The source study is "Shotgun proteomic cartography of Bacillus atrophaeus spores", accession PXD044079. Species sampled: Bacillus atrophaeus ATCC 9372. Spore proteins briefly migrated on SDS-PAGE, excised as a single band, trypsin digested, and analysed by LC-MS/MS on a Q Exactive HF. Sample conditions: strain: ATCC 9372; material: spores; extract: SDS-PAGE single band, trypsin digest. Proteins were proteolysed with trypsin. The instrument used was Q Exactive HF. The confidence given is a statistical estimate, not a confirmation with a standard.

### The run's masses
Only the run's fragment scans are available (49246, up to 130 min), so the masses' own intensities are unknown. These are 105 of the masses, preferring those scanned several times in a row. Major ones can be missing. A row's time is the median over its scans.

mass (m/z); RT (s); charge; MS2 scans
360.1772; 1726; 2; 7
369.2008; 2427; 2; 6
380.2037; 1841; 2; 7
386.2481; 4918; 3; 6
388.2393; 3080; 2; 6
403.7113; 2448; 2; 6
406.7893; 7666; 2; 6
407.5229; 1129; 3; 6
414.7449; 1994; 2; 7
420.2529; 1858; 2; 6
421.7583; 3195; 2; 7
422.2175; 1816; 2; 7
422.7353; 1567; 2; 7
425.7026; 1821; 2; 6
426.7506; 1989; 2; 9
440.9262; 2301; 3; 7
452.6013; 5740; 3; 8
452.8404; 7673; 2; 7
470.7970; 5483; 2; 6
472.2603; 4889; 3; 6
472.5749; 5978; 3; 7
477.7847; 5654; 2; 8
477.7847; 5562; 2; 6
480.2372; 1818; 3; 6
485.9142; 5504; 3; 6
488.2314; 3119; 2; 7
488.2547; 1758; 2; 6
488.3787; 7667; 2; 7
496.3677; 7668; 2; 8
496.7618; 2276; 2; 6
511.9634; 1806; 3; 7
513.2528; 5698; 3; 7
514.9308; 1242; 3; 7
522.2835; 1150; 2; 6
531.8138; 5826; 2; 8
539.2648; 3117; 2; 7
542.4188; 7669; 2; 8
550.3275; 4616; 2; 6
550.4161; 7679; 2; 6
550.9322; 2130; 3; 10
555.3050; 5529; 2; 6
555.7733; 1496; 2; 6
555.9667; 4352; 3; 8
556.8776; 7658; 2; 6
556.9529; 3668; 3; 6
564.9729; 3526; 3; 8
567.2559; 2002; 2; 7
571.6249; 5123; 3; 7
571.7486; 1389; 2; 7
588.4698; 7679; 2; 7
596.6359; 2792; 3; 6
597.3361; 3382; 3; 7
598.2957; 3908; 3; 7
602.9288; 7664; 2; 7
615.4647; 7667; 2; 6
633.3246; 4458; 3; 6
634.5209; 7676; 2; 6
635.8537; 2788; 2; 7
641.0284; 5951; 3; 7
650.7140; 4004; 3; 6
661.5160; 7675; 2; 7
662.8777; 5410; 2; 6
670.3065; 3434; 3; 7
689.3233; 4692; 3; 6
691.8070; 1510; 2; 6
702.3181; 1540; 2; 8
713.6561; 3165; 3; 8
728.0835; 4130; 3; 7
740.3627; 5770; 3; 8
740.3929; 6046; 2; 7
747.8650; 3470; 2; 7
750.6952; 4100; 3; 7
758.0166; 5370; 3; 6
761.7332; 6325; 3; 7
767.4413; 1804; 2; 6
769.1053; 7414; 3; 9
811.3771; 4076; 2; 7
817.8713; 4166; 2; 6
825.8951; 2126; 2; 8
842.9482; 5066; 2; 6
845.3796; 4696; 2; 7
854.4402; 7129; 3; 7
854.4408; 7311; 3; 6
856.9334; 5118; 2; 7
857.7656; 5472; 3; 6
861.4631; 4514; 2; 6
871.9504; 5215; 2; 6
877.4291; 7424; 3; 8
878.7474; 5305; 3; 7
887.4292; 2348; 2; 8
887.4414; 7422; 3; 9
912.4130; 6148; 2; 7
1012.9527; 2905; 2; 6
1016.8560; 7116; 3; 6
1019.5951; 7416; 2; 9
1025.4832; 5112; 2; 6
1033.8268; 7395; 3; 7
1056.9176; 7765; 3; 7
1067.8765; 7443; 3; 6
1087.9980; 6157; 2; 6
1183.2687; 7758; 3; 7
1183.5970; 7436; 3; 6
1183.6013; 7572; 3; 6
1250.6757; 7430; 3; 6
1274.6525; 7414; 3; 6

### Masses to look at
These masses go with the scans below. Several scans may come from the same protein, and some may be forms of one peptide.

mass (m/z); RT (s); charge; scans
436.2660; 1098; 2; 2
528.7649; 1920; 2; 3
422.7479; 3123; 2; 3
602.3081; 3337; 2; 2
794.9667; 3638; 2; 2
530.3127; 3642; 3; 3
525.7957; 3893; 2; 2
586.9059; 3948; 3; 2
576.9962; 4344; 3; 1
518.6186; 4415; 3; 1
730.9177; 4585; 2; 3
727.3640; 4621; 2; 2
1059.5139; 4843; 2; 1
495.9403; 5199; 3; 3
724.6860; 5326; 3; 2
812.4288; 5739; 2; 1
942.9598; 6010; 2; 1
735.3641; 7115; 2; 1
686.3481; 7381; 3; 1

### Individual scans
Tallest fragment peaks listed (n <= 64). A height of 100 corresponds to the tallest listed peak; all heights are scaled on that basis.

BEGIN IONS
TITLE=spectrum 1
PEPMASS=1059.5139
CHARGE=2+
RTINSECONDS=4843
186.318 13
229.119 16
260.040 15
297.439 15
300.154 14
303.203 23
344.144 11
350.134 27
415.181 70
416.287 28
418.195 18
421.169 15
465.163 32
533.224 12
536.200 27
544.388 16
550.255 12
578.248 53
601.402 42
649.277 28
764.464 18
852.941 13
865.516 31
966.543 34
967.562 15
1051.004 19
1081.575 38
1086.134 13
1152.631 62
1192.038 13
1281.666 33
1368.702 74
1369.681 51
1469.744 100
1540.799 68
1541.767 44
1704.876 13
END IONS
Interpreted peaks: 303.203 [y_3 +GVK] | 416.287 [y_4 +L] | 544.388 [y_5 +K] | 601.402 [y_6 +G] | 764.464 [y_7 +Y] | 865.516 [y_8 +T] | 966.543 [y_9 +T] | 1081.575 [y_10 +D] | 1152.631 [y_11 +A] | 1281.666 [y_12 +E] | 1368.702 [y_13 +S] | 1469.744 [y_14 +T] | 1540.799 [y_15 +A] | 300.154 [b_3 +ADI] | 415.181 [b_4 +D] | 578.248 [b_5 +Y] | 649.277 [b_6 +A] | 1051.004 [precursor-NH3++] | 229.119 [internal DI] | 344.144 [internal DID] | 350.134 [internal DYA]
Potential peptides:
#1 ADIDYATSEADTTYGKLGVK (0.99)

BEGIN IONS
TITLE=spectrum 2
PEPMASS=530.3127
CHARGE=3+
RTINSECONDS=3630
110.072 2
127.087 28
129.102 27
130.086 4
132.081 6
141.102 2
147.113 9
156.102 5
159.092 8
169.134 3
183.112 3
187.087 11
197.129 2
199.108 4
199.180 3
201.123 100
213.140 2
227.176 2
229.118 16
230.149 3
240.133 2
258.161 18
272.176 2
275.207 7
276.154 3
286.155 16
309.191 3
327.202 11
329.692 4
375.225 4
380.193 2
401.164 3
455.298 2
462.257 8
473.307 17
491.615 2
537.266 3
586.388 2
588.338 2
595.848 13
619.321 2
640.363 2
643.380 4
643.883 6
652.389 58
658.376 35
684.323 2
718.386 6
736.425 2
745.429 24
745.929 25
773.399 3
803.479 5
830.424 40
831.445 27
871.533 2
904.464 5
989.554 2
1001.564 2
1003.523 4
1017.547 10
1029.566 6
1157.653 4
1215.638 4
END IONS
Interpreted peaks: 147.113 [y_1 +K] | 275.207 [y_2 +K] | 473.307 [y_4 +PT] | 586.388 [y_5 +L] | 871.533 [y_8 +GEV] | 595.848 [y_10++ +YR] | 652.389 [y_11++ +I] | 745.429 [y_12++ +W] | 286.155 [b_2 +VW] | 904.464 [b_7] | 129.102 [y_1-H2O] | 130.086 [y_1-NH3] | 455.298 [y_4-H2O] | 643.380 [y_11-H2O++] | 643.883 [y_11-NH3++] | 736.425 [y_12-H2O++] | 258.161 [a_2] | 309.191 [internal PTK-H2O] | 327.202 [internal PTK] | 159.092 [immonium W] | 745.929 [y_12++ 13C]
Potential peptides:
#1 VWIYRGEVLPTKK (0.99)
Likely interfering peptide: DIGDPVSVEK, 2+, precursor 529.77. Ions: 229.118 [b_2] | 276.154 [y_2] | 375.225 [y_3] | 401.164 [b_4] | 462.257 [y_4] | 658.376 [y_6] | 684.323 [b_7] | 773.399 [y_7] | 830.424 [y_8]

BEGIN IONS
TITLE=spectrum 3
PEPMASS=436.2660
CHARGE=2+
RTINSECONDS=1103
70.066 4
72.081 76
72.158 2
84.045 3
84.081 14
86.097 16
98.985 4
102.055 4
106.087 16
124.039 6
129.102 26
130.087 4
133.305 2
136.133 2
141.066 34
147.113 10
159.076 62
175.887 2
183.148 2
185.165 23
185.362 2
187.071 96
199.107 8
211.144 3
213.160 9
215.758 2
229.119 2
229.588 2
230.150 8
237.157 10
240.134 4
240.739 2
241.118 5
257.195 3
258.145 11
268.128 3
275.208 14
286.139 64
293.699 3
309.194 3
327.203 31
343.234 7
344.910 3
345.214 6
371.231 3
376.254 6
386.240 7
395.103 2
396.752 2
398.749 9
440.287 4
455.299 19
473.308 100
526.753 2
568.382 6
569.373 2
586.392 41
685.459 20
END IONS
Relative to scan 2, this peptide measures about 717.40 Da lighter. Recurring here: scan 2's y_1, y_2, y_4 and y_5. Moved by the same mass: scan 2's b_7 to 187.071 (b_2 here).
Interpreted peaks: 147.113 [y_1 +K] | 275.208 [y_2 +K] | 376.254 [y_3 +T] | 473.308 [y_4 +P] | 237.157 [y_4++] | 586.392 [y_5 +L] | 293.699 [y_5++] | 685.459 [y_6 +V] | 343.234 [y_6++] | 187.071 [b_2 +GE] | 286.139 [b_3 +V] | 129.102 [y_1-H2O] | 130.087 [y_1-NH3] | 257.195 [y_2-H2O] | 455.299 [y_4-H2O] | 568.382 [y_5-H2O] | 398.749 [y_7-H2O++] | 268.128 [b_3-H2O] | 159.076 [a_2] | 258.145 [a_3] | 183.148 [internal LP-CO] | 185.165 [internal VL-CO] | 199.107 [internal PT] | 211.144 [internal LP] | 213.160 [internal VL] | 229.119 [internal EV] | 230.150 [internal TK] | 309.194 [internal PTK-H2O] | 327.203 [internal PTK] | 440.287 [internal LPTK] | 70.066 [immonium P] | 72.081 [immonium V] | 84.045 [immonium E-H2O] | 84.081 [immonium K-NH3] | 86.097 [immonium L/I] | 102.055 [immonium E]
Potential peptides:
#1 GEVLPTKK (0.99)

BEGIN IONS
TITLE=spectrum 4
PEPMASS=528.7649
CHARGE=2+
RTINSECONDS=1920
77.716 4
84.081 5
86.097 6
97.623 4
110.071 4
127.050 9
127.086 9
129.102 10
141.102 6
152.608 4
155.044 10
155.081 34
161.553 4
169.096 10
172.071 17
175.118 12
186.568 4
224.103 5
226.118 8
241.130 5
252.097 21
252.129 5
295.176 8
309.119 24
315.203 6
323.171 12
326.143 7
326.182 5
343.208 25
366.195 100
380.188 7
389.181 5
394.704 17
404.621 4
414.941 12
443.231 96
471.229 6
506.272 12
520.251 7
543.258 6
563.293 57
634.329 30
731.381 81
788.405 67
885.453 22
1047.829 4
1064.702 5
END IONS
Interpreted peaks: 175.118 [y_1 +R] | 343.208 [y_3 +PA] | 506.272 [y_4 +Y] | 563.293 [y_5 +G] | 634.329 [y_6 +A] | 731.381 [y_7 +P] | 366.195 [y_7++] | 788.405 [y_8 +G] | 394.704 [y_8++] | 885.453 [y_9 +P] | 443.231 [y_9++] | 172.071 [b_2 +GN] | 326.143 [b_4 +PG] | 326.182 [y_3-NH3] | 155.044 [b_2-NH3] | 252.097 [b_3-NH3] | 309.119 [b_4-NH3] | 241.130 [a_3] | 520.251 [precursor-NH3++] | 127.086 [internal PG-CO] | 141.102 [internal PA-CO] | 155.081 [internal PG] | 169.096 [internal PA] | 226.118 [internal GPA] | 323.171 [internal PGPA] | 389.181 [internal PAGY] | 543.258 [internal PGPAGY]
Potential peptides:
#1 GNPGPAGYPAR (0.99)

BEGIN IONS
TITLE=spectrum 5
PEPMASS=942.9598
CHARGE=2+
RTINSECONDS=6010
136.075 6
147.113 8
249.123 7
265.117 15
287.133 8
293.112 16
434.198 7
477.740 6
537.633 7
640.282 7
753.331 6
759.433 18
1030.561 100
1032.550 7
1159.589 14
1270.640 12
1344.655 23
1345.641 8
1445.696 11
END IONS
Interpreted peaks: 147.113 [y_1 +K] | 759.433 [y_7] | 1030.561 [y_10 +PSS] | 1159.589 [y_11 +E] | 1344.655 [y_13 +GQ] | 1445.696 [y_14 +T] | 293.112 [b_2 +EY] | 1270.640 [y_12-NH3] | 265.117 [a_2] | 249.123 [internal FT] | 287.133 [internal TGQ] | 434.198 [internal FTGQ] | 136.075 [immonium Y]
Potential peptides:
#1 EYFTGQEPSSPSMALLK (0.90)

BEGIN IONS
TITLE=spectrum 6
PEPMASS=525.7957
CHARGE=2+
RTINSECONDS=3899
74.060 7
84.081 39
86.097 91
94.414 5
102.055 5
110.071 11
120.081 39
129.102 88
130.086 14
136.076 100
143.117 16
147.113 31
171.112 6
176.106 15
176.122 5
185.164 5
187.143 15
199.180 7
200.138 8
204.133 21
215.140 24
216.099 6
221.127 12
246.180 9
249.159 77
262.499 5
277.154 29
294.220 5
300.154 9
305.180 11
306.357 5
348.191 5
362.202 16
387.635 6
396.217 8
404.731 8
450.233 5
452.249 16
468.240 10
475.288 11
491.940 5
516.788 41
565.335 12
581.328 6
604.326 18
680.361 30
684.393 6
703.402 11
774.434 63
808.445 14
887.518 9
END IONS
Interpreted peaks: 147.113 [y_1 +K] | 362.202 [y_3 +SQ] | 475.288 [y_4 +L] | 604.326 [y_5 +E] | 703.402 [y_6 +V] | 774.434 [y_7 +A] | 887.518 [y_8 +L] | 277.154 [b_2 +YL] | 348.191 [b_3 +A] | 129.102 [y_1-H2O] | 130.086 [y_1-NH3] | 249.159 [a_2] | 516.788 [precursor-H2O++] | 143.117 [internal AV-CO] | 171.112 [internal AV] | 216.099 [internal SQ] | 300.154 [internal AVE] | 84.081 [immonium K-NH3] | 86.097 [immonium L/I] | 102.055 [immonium E] | 136.076 [immonium Y]
Potential peptides:
#1 YLAVELSQK (0.99)

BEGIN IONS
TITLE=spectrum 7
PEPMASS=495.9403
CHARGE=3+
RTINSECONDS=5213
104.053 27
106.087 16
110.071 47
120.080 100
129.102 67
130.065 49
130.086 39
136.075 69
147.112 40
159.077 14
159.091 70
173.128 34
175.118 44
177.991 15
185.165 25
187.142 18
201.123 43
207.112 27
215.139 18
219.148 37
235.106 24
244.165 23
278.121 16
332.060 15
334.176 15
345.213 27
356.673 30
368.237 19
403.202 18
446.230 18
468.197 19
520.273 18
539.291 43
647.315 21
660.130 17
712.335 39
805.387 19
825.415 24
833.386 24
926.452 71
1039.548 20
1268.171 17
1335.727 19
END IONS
Interpreted peaks: 175.118 [y_1 +R] | 446.230 [y_4 +AEA] | 712.335 [y_6 +HE] | 356.673 [y_6++] | 825.415 [y_7 +I] | 926.452 [y_8 +T] | 1039.548 [y_9 +I] | 520.273 [y_9++] | 201.123 [b_2 +IS] | 173.128 [a_2] | 334.176 [internal SFV] | 110.071 [immonium H] | 120.080 [immonium F]
Potential peptides:
#1 ISFVITIHEAEAR (0.99)

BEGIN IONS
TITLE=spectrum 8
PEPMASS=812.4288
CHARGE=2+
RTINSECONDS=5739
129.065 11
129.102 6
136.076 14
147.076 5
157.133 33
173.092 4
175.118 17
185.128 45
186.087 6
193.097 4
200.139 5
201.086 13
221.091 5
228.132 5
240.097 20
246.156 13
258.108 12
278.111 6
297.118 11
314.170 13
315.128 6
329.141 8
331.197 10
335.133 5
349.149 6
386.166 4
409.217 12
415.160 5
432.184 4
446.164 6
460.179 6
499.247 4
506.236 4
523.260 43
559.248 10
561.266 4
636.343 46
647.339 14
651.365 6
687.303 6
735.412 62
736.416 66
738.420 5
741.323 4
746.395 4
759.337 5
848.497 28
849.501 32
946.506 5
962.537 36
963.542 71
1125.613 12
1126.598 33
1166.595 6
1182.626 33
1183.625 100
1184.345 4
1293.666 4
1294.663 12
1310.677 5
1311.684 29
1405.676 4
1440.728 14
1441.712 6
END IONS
Interpreted peaks: 175.118 [y_1 +R] | 246.156 [y_2 +A] | 409.217 [y_3 +Y] | 523.260 [y_4 +N] | 636.343 [y_5 +I] | 735.412 [y_6 +V] | 848.497 [y_7 +I] | 962.537 [y_8 +N] | 1182.626 [y_10 +GY] | 1310.677 [y_11 +Q] | 185.128 [b_2 +LA] | 314.170 [b_3 +E] | 499.247 [b_5 +QG] | 506.236 [y_4-NH3] | 157.133 [a_2] | 173.092 [internal AE-CO] | 186.087 [internal QG] | 193.097 [internal GY-CO] | 200.139 [internal NI-CO] | 201.086 [internal AE] | 221.091 [internal GY] | 228.132 [internal NI] | 240.097 [internal EQ-H2O] | 258.108 [internal EQ] | 278.111 [internal YN] | 297.118 [internal EQG-H2O] | 315.128 [internal EQG] | 335.133 [internal GYN] | 349.149 [internal QGY] | 386.166 [internal AEQG] | 136.076 [immonium Y]
Potential peptides:
#1 LAEQGYNIVINYAR (0.99)

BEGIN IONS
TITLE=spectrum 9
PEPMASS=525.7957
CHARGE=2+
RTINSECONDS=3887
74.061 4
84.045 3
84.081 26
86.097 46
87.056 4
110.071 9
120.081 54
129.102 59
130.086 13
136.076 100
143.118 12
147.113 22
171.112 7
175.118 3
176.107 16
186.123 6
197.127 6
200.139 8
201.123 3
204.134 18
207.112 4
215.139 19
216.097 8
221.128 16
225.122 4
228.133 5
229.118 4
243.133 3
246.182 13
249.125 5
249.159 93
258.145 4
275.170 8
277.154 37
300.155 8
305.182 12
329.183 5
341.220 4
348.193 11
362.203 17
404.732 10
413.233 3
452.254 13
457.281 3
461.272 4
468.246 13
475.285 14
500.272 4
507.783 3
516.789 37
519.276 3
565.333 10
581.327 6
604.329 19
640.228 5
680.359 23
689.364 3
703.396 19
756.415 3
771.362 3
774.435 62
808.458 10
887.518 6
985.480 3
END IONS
Same precursor as scan 6 and at about the same time. Shared peaks include scan 6's b_3, y_1, y_3, y_4, y_5, y_6, y_7 and y_8.
Interpreted peaks: 147.113 [y_1 +K] | 275.170 [y_2 +Q] | 362.203 [y_3 +S] | 475.285 [y_4 +L] | 604.329 [y_5 +E] | 703.396 [y_6 +V] | 774.435 [y_7 +A] | 887.518 [y_8 +L] | 277.154 [b_2 +YL] | 348.193 [b_3 +A] | 129.102 [y_1-H2O] | 130.086 [y_1-NH3] | 258.145 [y_2-NH3] | 457.281 [y_4-H2O] | 249.159 [a_2] | 516.789 [precursor-H2O++] | 143.118 [internal AV-CO] | 171.112 [internal AV] | 201.123 [internal LS] | 215.139 [internal EL-CO] | 216.097 [internal SQ] | 225.122 [internal EL-H2O] | 229.118 [internal VE] | 243.133 [internal EL] | 300.155 [internal AVE] | 329.183 [internal LSQ] | 84.045 [immonium E-H2O] | 84.081 [immonium K-NH3] | 86.097 [immonium L/I] | 136.076 [immonium Y]
Potential peptides:
#1 YLAVELSQK (0.99)

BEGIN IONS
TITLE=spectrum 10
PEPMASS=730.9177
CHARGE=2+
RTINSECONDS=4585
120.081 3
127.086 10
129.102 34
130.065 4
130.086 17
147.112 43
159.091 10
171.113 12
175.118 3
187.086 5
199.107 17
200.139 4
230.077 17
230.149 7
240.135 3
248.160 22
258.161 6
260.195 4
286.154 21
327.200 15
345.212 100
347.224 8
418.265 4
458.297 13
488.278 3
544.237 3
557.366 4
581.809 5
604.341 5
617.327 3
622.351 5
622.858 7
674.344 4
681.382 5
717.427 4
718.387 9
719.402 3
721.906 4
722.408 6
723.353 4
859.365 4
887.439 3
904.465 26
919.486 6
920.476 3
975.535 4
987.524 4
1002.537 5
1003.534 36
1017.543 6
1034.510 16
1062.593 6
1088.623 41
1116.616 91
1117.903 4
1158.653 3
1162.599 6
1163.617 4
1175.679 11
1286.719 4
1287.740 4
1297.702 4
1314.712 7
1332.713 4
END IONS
Against scan 2, the neutral mass is about 128.10 Da lighter. Shared peaks include scan 2's b_2, b_7 and y_1. Moved by the same mass, divided by the ion's charge: scan 2's y_4 to 345.212 (y_3 here), y_5 to 458.297 (y_4 here), y_12++ to 681.382 (y_11++ here).
Interpreted peaks: 147.112 [y_1 +K] | 248.160 [y_2 +T] | 345.212 [y_3 +P] | 458.297 [y_4 +L] | 557.366 [y_5 +V] | 1062.593 [y_9] | 1175.679 [y_10 +I] | 681.382 [y_11++ +W] | 286.154 [b_2 +VW] | 904.465 [b_7] | 1003.534 [b_8 +V] | 1116.616 [b_9 +L] | 1314.712 [b_11 +PT] | 129.102 [y_1-H2O] | 130.086 [y_1-NH3] | 230.149 [y_2-H2O] | 327.200 [y_3-H2O] | 1158.653 [y_10-NH3] | 887.439 [b_7-NH3] | 1297.702 [b_11-NH3] | 258.161 [a_2] | 975.535 [a_8] | 1088.623 [a_9] | 1286.719 [a_11] | 721.906 [precursor-H2O++] | 722.408 [precursor-NH3++] | 171.113 [internal PT-CO] | 199.107 [internal PT] | 159.091 [immonium W]
Potential peptides:
#1 VWIYRGEVLPTK (0.99)

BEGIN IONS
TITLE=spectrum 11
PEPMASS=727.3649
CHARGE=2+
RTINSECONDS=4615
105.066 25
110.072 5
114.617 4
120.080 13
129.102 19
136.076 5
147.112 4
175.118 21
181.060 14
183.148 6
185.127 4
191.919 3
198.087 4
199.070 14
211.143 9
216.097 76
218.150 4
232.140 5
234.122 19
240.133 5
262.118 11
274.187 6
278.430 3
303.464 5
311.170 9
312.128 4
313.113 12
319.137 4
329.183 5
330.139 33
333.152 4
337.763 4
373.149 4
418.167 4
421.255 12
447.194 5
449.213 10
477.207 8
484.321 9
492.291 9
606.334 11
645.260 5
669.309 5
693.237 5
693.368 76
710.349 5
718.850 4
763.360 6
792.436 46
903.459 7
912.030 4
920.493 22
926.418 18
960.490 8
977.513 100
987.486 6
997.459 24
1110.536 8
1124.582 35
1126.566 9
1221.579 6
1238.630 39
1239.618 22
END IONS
Interpreted peaks: 175.118 [y_1 +R] | 274.187 [y_2 +V] | 421.255 [y_3 +F] | 492.291 [y_4 +A] | 606.334 [y_5 +N] | 693.368 [y_6 +S] | 792.436 [y_7 +V] | 920.493 [y_8 +Q] | 977.513 [y_9 +G] | 1124.582 [y_10 +F] | 1238.630 [y_11 +N] | 216.097 [b_2 +SQ] | 330.139 [b_3 +N] | 477.207 [b_4 +F] | 903.459 [y_8-NH3] | 960.490 [y_9-NH3] | 198.087 [b_2-H2O] | 199.070 [b_2-NH3] | 312.128 [b_3-H2O] | 313.113 [b_3-NH3] | 645.260 [b_6-NH3] | 449.213 [a_4] | 718.850 [precursor-NH3++] | 234.122 [internal NF-CO] | 262.118 [internal NF] | 319.137 [internal NFG] | 447.194 [internal QNFG] | 120.080 [immonium F]
Potential peptides:
#1 SQNFGQVSNAFVR (0.99)

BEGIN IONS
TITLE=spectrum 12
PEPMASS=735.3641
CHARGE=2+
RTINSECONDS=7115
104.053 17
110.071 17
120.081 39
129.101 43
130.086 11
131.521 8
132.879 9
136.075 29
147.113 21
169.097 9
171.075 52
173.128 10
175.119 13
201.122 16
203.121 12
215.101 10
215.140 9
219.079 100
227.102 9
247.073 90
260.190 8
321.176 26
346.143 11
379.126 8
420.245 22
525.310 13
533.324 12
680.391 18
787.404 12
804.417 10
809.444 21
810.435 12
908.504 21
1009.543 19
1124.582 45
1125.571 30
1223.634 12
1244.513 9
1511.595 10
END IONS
Interpreted peaks: 147.113 [y_1 +K] | 321.176 [y_3 +SS] | 420.245 [y_4 +V] | 533.324 [y_5 +L] | 680.391 [y_6 +F] | 809.444 [y_7 +E] | 908.504 [y_8 +V] | 1009.543 [y_9 +T] | 1124.582 [y_10 +D] | 1223.634 [y_11 +V] | 247.073 [b_2 +DM] | 346.143 [b_3 +V] | 129.101 [y_1-H2O] | 130.086 [y_1-NH3] | 219.079 [a_2] | 173.128 [internal TV-CO] | 201.122 [internal TV] | 215.101 [internal VD] | 104.053 [immonium M] | 120.081 [immonium F]
Potential peptides:
#1 DMVDTVEFLVSSK (0.99)

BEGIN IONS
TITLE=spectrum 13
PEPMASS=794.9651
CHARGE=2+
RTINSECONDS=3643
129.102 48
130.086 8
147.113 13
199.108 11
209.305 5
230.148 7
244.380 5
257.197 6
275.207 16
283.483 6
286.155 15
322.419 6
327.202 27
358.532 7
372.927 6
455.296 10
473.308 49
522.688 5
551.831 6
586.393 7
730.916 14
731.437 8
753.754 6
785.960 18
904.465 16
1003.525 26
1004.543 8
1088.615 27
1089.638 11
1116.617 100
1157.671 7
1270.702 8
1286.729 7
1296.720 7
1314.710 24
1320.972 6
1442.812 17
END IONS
The same neutral mass as scan 2, in a different charge state and at about the same time. Recurring here: scan 2's b_2, b_7, y_1, y_2, y_4 and y_5.
Interpreted peaks: 147.113 [y_1 +K] | 275.207 [y_2 +K] | 473.308 [y_4 +PT] | 586.393 [y_5 +L] | 286.155 [b_2 +VW] | 904.465 [b_7] | 1003.525 [b_8 +V] | 1116.617 [b_9 +L] | 1314.710 [b_11 +PT] | 1442.812 [b_12 +K] | 129.102 [y_1-H2O] | 130.086 [y_1-NH3] | 257.197 [y_2-H2O] | 455.296 [y_4-H2O] | 1286.729 [a_11] | 785.960 [precursor-H2O++] | 199.108 [internal PT] | 230.148 [internal TK] | 327.202 [internal PTK]
Potential peptides:
#1 VWIYRGEVLPTKK (0.99)

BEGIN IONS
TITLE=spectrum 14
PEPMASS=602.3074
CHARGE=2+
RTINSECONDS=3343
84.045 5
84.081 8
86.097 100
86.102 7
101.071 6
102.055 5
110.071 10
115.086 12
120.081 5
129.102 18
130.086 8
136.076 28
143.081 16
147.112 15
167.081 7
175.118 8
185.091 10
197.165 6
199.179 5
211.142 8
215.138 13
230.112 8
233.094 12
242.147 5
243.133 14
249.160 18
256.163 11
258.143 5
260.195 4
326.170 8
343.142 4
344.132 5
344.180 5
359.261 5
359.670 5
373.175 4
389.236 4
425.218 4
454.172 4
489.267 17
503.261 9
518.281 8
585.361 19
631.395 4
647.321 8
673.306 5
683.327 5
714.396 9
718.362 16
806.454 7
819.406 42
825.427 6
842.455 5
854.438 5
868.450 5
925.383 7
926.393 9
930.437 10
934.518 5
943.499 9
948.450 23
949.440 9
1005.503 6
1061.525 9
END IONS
Interpreted peaks: 147.112 [y_1 +K] | 389.236 [y_3 +IE] | 518.281 [y_4 +E] | 647.321 [y_5 +E] | 718.362 [y_6 +A] | 819.406 [y_7 +T] | 948.450 [y_8 +E] | 1061.525 [y_9 +L] | 143.081 [b_2 +AA] | 256.163 [b_3 +L] | 129.102 [y_1-H2O] | 130.086 [y_1-NH3] | 258.143 [y_2-H2O] | 930.437 [y_8-H2O] | 115.086 [a_2] | 215.138 [internal LE-CO] | 243.133 [internal LE] | 326.170 [internal LET-H2O] | 344.180 [internal LET] | 84.045 [immonium E-H2O] | 84.081 [immonium K-NH3] | 86.097 [immonium L/I] | 102.055 [immonium E]
Potential peptides:
#1 AALETAEEIEK (0.99)

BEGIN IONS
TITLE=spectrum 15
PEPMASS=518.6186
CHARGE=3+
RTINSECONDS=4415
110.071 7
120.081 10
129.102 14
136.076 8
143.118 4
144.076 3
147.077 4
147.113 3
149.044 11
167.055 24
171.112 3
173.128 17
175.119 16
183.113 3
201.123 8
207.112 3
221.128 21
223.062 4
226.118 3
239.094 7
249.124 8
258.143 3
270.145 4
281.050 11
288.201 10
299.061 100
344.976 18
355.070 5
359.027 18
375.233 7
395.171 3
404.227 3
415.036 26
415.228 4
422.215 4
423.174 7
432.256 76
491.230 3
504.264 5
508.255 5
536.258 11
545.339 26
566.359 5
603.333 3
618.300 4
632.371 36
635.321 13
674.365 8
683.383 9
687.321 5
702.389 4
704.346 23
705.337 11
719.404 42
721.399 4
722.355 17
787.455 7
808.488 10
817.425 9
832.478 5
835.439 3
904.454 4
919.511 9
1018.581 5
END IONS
Interpreted peaks: 175.119 [y_1 +R] | 288.201 [y_2 +I] | 375.233 [y_3 +S] | 432.256 [y_4 +G] | 545.339 [y_5 +L] | 632.371 [y_6 +S] | 719.404 [y_7 +S] | 832.478 [y_8 +I] | 919.511 [y_9 +S] | 1018.581 [y_10 +V] | 423.174 [b_5] | 536.258 [b_6 +I] | 635.321 [b_7 +V] | 722.355 [b_8 +S] | 835.439 [b_9 +I] | 415.228 [y_4-NH3] | 683.383 [y_14-NH3++] | 618.300 [b_7-NH3] | 704.346 [b_8-H2O] | 705.337 [b_8-NH3] | 817.425 [b_9-H2O] | 904.454 [b_10-H2O] | 144.076 [a_2] | 143.118 [internal LG-CO] | 171.112 [internal LG] | 173.128 [internal SI-CO] | 183.113 [internal SI-H2O] | 201.123 [internal SI] | 258.143 [internal SLG] | 110.071 [immonium H]
Potential peptides:
#1 NGGGHIVSISSLGSIR (0.99)

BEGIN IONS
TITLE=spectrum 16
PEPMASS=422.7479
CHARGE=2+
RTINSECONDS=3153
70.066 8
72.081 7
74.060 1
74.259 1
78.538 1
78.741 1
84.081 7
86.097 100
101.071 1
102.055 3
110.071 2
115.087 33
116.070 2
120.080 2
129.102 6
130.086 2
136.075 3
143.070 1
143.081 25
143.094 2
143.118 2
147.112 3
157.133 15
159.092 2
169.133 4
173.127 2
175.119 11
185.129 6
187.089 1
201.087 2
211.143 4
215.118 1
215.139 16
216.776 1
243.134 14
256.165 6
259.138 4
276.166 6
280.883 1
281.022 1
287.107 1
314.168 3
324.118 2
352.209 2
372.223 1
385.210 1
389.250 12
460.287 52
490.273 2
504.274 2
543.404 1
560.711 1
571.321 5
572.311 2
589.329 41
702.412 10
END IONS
Interpreted peaks: 175.119 [y_1 +R] | 276.166 [y_2 +T] | 389.250 [y_3 +L] | 460.287 [y_4 +A] | 589.329 [y_5 +E] | 702.412 [y_6 +L] | 143.081 [b_2 +AA] | 256.165 [b_3 +L] | 385.210 [b_4 +E] | 259.138 [y_2-NH3] | 372.223 [y_3-NH3] | 571.321 [y_5-H2O] | 115.087 [a_2] | 157.133 [internal AL-CO] | 185.129 [internal AL] | 201.087 [internal EA] | 215.139 [internal LT] | 243.134 [internal LE] | 314.168 [internal ALE] | 74.060 [immonium T] | 86.097 [immonium L/I] | 102.055 [immonium E]
Potential peptides:
#1 AALEALTR (0.99)

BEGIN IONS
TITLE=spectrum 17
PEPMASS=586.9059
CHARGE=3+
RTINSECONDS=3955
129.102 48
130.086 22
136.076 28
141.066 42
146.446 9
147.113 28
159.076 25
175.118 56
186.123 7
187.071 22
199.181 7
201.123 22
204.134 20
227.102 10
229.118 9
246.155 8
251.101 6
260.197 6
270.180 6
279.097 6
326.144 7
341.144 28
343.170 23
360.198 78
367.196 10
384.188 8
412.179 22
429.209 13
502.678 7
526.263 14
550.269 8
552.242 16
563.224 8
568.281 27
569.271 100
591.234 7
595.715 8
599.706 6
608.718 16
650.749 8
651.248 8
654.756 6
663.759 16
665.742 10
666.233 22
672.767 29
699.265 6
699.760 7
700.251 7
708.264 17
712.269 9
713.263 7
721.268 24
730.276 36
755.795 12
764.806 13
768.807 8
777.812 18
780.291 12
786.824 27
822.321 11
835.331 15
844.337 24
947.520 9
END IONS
Interpreted peaks: 147.113 [y_1 +K] | 204.134 [y_2 +G] | 367.196 [y_3 +Y] | 591.234 [y_11++] | 672.767 [y_12++ +Y] | 730.276 [y_13++ +D] | 786.824 [y_14++ +I] | 844.337 [y_15++ +D] | 563.224 [y_15+++] | 187.071 [b_2 +AD] | 129.102 [y_1-H2O] | 130.086 [y_1-NH3] | 186.123 [y_2-H2O] | 663.759 [y_12-H2O++] | 721.268 [y_13-H2O++] | 777.812 [y_14-H2O++] | 835.331 [y_15-H2O++] | 159.076 [a_2] | 136.076 [immonium Y]
Potential peptides:
#1 ADIDYATSEADTTYGK and a calcium ion in place of two protons (+37.947 Da), position not fixed by the fragments (0.90)

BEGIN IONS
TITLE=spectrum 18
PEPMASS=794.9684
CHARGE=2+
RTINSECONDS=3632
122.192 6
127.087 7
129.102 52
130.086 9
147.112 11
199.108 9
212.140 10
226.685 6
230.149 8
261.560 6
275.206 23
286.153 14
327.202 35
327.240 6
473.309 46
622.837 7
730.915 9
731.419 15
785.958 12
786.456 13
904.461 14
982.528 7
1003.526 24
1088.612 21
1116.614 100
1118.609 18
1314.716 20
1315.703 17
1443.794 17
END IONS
The same neutral mass as scan 2, in a different charge state and at about the same time. The peaks in common include scan 2's b_2, b_7, y_1, y_2 and y_4.
Interpreted peaks: 147.112 [y_1 +K] | 275.206 [y_2 +K] | 473.309 [y_4 +PT] | 286.153 [b_2 +VW] | 904.461 [b_7] | 1003.526 [b_8 +V] | 1116.614 [b_9 +L] | 1314.716 [b_11 +PT] | 129.102 [y_1-H2O] | 130.086 [y_1-NH3] | 1088.612 [a_9] | 785.958 [precursor-H2O++] | 199.108 [internal PT] | 212.140 [internal TK-H2O] | 230.149 [internal TK] | 327.202 [internal PTK] | 786.456 [precursor-H2O++ 13C]
Potential peptides:
#1 VWIYRGEVLPTKK (0.99)

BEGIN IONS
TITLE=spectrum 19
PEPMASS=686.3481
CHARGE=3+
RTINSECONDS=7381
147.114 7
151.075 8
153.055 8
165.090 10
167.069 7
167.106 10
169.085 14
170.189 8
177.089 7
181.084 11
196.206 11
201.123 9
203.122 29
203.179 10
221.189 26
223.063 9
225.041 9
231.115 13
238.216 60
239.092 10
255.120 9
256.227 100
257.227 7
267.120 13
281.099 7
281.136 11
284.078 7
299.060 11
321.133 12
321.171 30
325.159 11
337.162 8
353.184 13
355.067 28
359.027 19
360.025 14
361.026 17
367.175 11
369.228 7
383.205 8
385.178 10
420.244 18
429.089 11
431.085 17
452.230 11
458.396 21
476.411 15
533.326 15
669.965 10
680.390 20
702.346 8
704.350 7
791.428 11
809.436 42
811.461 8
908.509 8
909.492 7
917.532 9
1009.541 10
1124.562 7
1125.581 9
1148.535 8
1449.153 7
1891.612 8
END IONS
Interpreted peaks: 147.114 [y_1 +K] | 321.171 [y_3 +SS] | 420.244 [y_4 +V] | 533.326 [y_5 +L] | 680.390 [y_6 +F] | 809.436 [y_7 +E] | 908.509 [y_8 +V] | 1009.541 [y_9 +T] | 1124.562 [y_10 +D] | 231.115 [b_2 +MV] | 702.346 [b_6] | 1148.535 [b_10] | 791.428 [y_7-H2O] | 203.122 [a_2]
Potential peptides:
#1 MVDIKDMVDTVEFLVSSK at M+1 (0.99)

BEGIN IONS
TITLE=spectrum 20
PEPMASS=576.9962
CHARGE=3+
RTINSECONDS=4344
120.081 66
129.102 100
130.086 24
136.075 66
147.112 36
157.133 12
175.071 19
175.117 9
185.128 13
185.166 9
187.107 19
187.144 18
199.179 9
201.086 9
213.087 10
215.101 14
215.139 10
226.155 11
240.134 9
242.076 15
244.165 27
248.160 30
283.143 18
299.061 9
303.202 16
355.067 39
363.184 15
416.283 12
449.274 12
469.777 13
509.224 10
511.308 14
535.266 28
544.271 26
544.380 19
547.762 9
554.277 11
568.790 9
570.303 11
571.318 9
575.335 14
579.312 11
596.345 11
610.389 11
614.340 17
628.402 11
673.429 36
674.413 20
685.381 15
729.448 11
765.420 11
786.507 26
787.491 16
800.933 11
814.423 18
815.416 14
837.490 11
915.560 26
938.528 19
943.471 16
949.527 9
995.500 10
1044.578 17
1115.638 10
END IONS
Interpreted peaks: 147.112 [y_1 +K] | 303.202 [y_3 +GV] | 416.283 [y_4 +L] | 544.380 [y_5 +K] | 673.429 [y_6 +E] | 786.507 [y_7 +I] | 915.560 [y_8 +E] | 1044.578 [y_9 +E] | 1115.638 [y_10 +A] | 765.420 [y_14++] | 800.933 [y_15++ +A] | 614.340 [b_6] | 685.381 [b_7 +A] | 814.423 [b_8 +E] | 943.471 [b_9 +E] | 129.102 [y_1-H2O] | 130.086 [y_1-NH3] | 449.274 [y_8-H2O++] | 596.345 [b_6-H2O] | 571.318 [precursor-NH3+++]
Potential peptides:
#1 KAALETAEEIEKLGVK (0.99)

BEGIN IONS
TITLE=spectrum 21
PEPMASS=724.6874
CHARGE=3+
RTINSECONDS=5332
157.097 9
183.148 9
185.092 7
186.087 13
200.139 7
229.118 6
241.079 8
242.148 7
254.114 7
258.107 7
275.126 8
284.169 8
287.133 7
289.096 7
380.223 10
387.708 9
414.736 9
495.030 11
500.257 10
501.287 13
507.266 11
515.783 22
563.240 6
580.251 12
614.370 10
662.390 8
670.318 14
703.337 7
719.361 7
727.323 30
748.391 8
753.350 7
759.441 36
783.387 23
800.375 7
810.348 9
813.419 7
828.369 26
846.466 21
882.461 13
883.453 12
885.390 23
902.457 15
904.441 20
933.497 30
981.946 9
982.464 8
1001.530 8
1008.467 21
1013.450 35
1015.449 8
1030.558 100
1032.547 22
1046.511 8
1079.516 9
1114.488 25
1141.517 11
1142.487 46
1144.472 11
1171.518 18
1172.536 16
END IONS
Against scan 5, this peptide measures about 287.14 Da heavier. Shared peaks include that scan's y_7 and y_10. Shifted by that mass: scan 5's b_2 to 580.251 (b_4 here).
Interpreted peaks: 662.390 [y_6] | 759.441 [y_7 +P] | 380.223 [y_7++] | 846.466 [y_8 +S] | 933.497 [y_9 +S] | 1030.558 [y_10 +P] | 515.783 [y_10++] | 580.251 [b_4] | 727.323 [b_5 +F] | 828.369 [b_6 +T] | 885.390 [b_7 +G] | 1013.450 [b_8 +Q] | 1142.487 [b_9 +E] | 414.736 [y_8-H2O++] | 507.266 [y_10-NH3++] | 810.348 [b_6-H2O] | 563.240 [b_9-NH3++] | 800.375 [a_6] | 157.097 [internal PS-CO] | 185.092 [internal PS] | 186.087 [internal GQ] | 258.107 [internal QE] | 287.133 [internal TGQ]
Potential peptides:
#1 MREYFTGQEPSSPSMALLK (0.99)

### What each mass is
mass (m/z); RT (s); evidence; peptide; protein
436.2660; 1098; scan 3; GEVLPTKK; rpsC
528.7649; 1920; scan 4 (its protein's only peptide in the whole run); GNPGPAGYPAR; Spore coat protein (A0ABM5LY15) (rests on one peptide)
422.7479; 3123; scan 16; AALEALTR; Enoyl-(Acyl carrier protein) reductase (A0ABN3Z9M9)
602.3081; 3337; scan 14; AALETAEEIEK; Enoyl-(Acyl carrier protein) reductase (A0ABN3Z9M9)
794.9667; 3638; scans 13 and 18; VWIYRGEVLPTKK; rpsC
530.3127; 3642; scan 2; VWIYRGEVLPTKK; rpsC
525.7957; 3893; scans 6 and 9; YLAVELSQK; Enoyl-(Acyl carrier protein) reductase (A0ABN3Z9M9)
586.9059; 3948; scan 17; ADIDYATSEADTTYGK + a calcium ion in place of two protons (+37.947 Da) (site open); rpsC
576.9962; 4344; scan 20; KAALETAEEIEKLGVK; Enoyl-(Acyl carrier protein) reductase (A0ABN3Z9M9)
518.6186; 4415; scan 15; NGGGHIVSISSLGSIR; Enoyl-(Acyl carrier protein) reductase (A0ABN3Z9M9)
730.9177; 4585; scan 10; VWIYRGEVLPTK; rpsC
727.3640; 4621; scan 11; SQNFGQVSNAFVR; Stress adaptation protein (A0ABN3ZFL8)
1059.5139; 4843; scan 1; ADIDYATSEADTTYGKLGVK; rpsC
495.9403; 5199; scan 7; ISFVITIHEAEAR; Stress adaptation protein (A0ABN3ZFL8)
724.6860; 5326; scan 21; MREYFTGQEPSSPSMALLK; YphP (A0ABM5LXP6)
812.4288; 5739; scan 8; LAEQGYNIVINYAR; Enoyl-(Acyl carrier protein) reductase (A0ABN3Z9M9)
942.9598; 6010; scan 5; EYFTGQEPSSPSMALLK; YphP (A0ABM5LXP6)
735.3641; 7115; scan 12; DMVDTVEFLVSSK; Enoyl-(Acyl carrier protein) reductase (A0ABN3Z9M9)
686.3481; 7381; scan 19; MVDIKDMVDTVEFLVSSK at M+1; Enoyl-(Acyl carrier protein) reductase (A0ABN3Z9M9)

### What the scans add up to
- Scans 1, 2, 3, 10, 13, 17 and 18: 5 peptides of Small ribosomal subunit protein uS3 (rpsC, A0ABM5M3U0). These scans cover residues 179-211 of its 218 residues.
- Scans 5 and 21: 2 peptides of YphP (BATR1942_08780, A0ABM5LXP6). These scans cover residues 93-111 of its 144 residues.
- Scans 6, 8, 9, 12, 14, 15, 16, 19 and 20: 8 peptides of Enoyl-(Acyl carrier protein) reductase (BATR1942_01895, A0ABN3Z9M9). These scans cover residues 24-37, 40-55, 131-146, 159-175 and 214-231 of its 250 residues.
- Scans 7 and 11: 2 peptides of Stress adaptation protein (BATR1942_20080, A0ABN3ZFL8). These scans cover residues 106-131 of its 193 residues.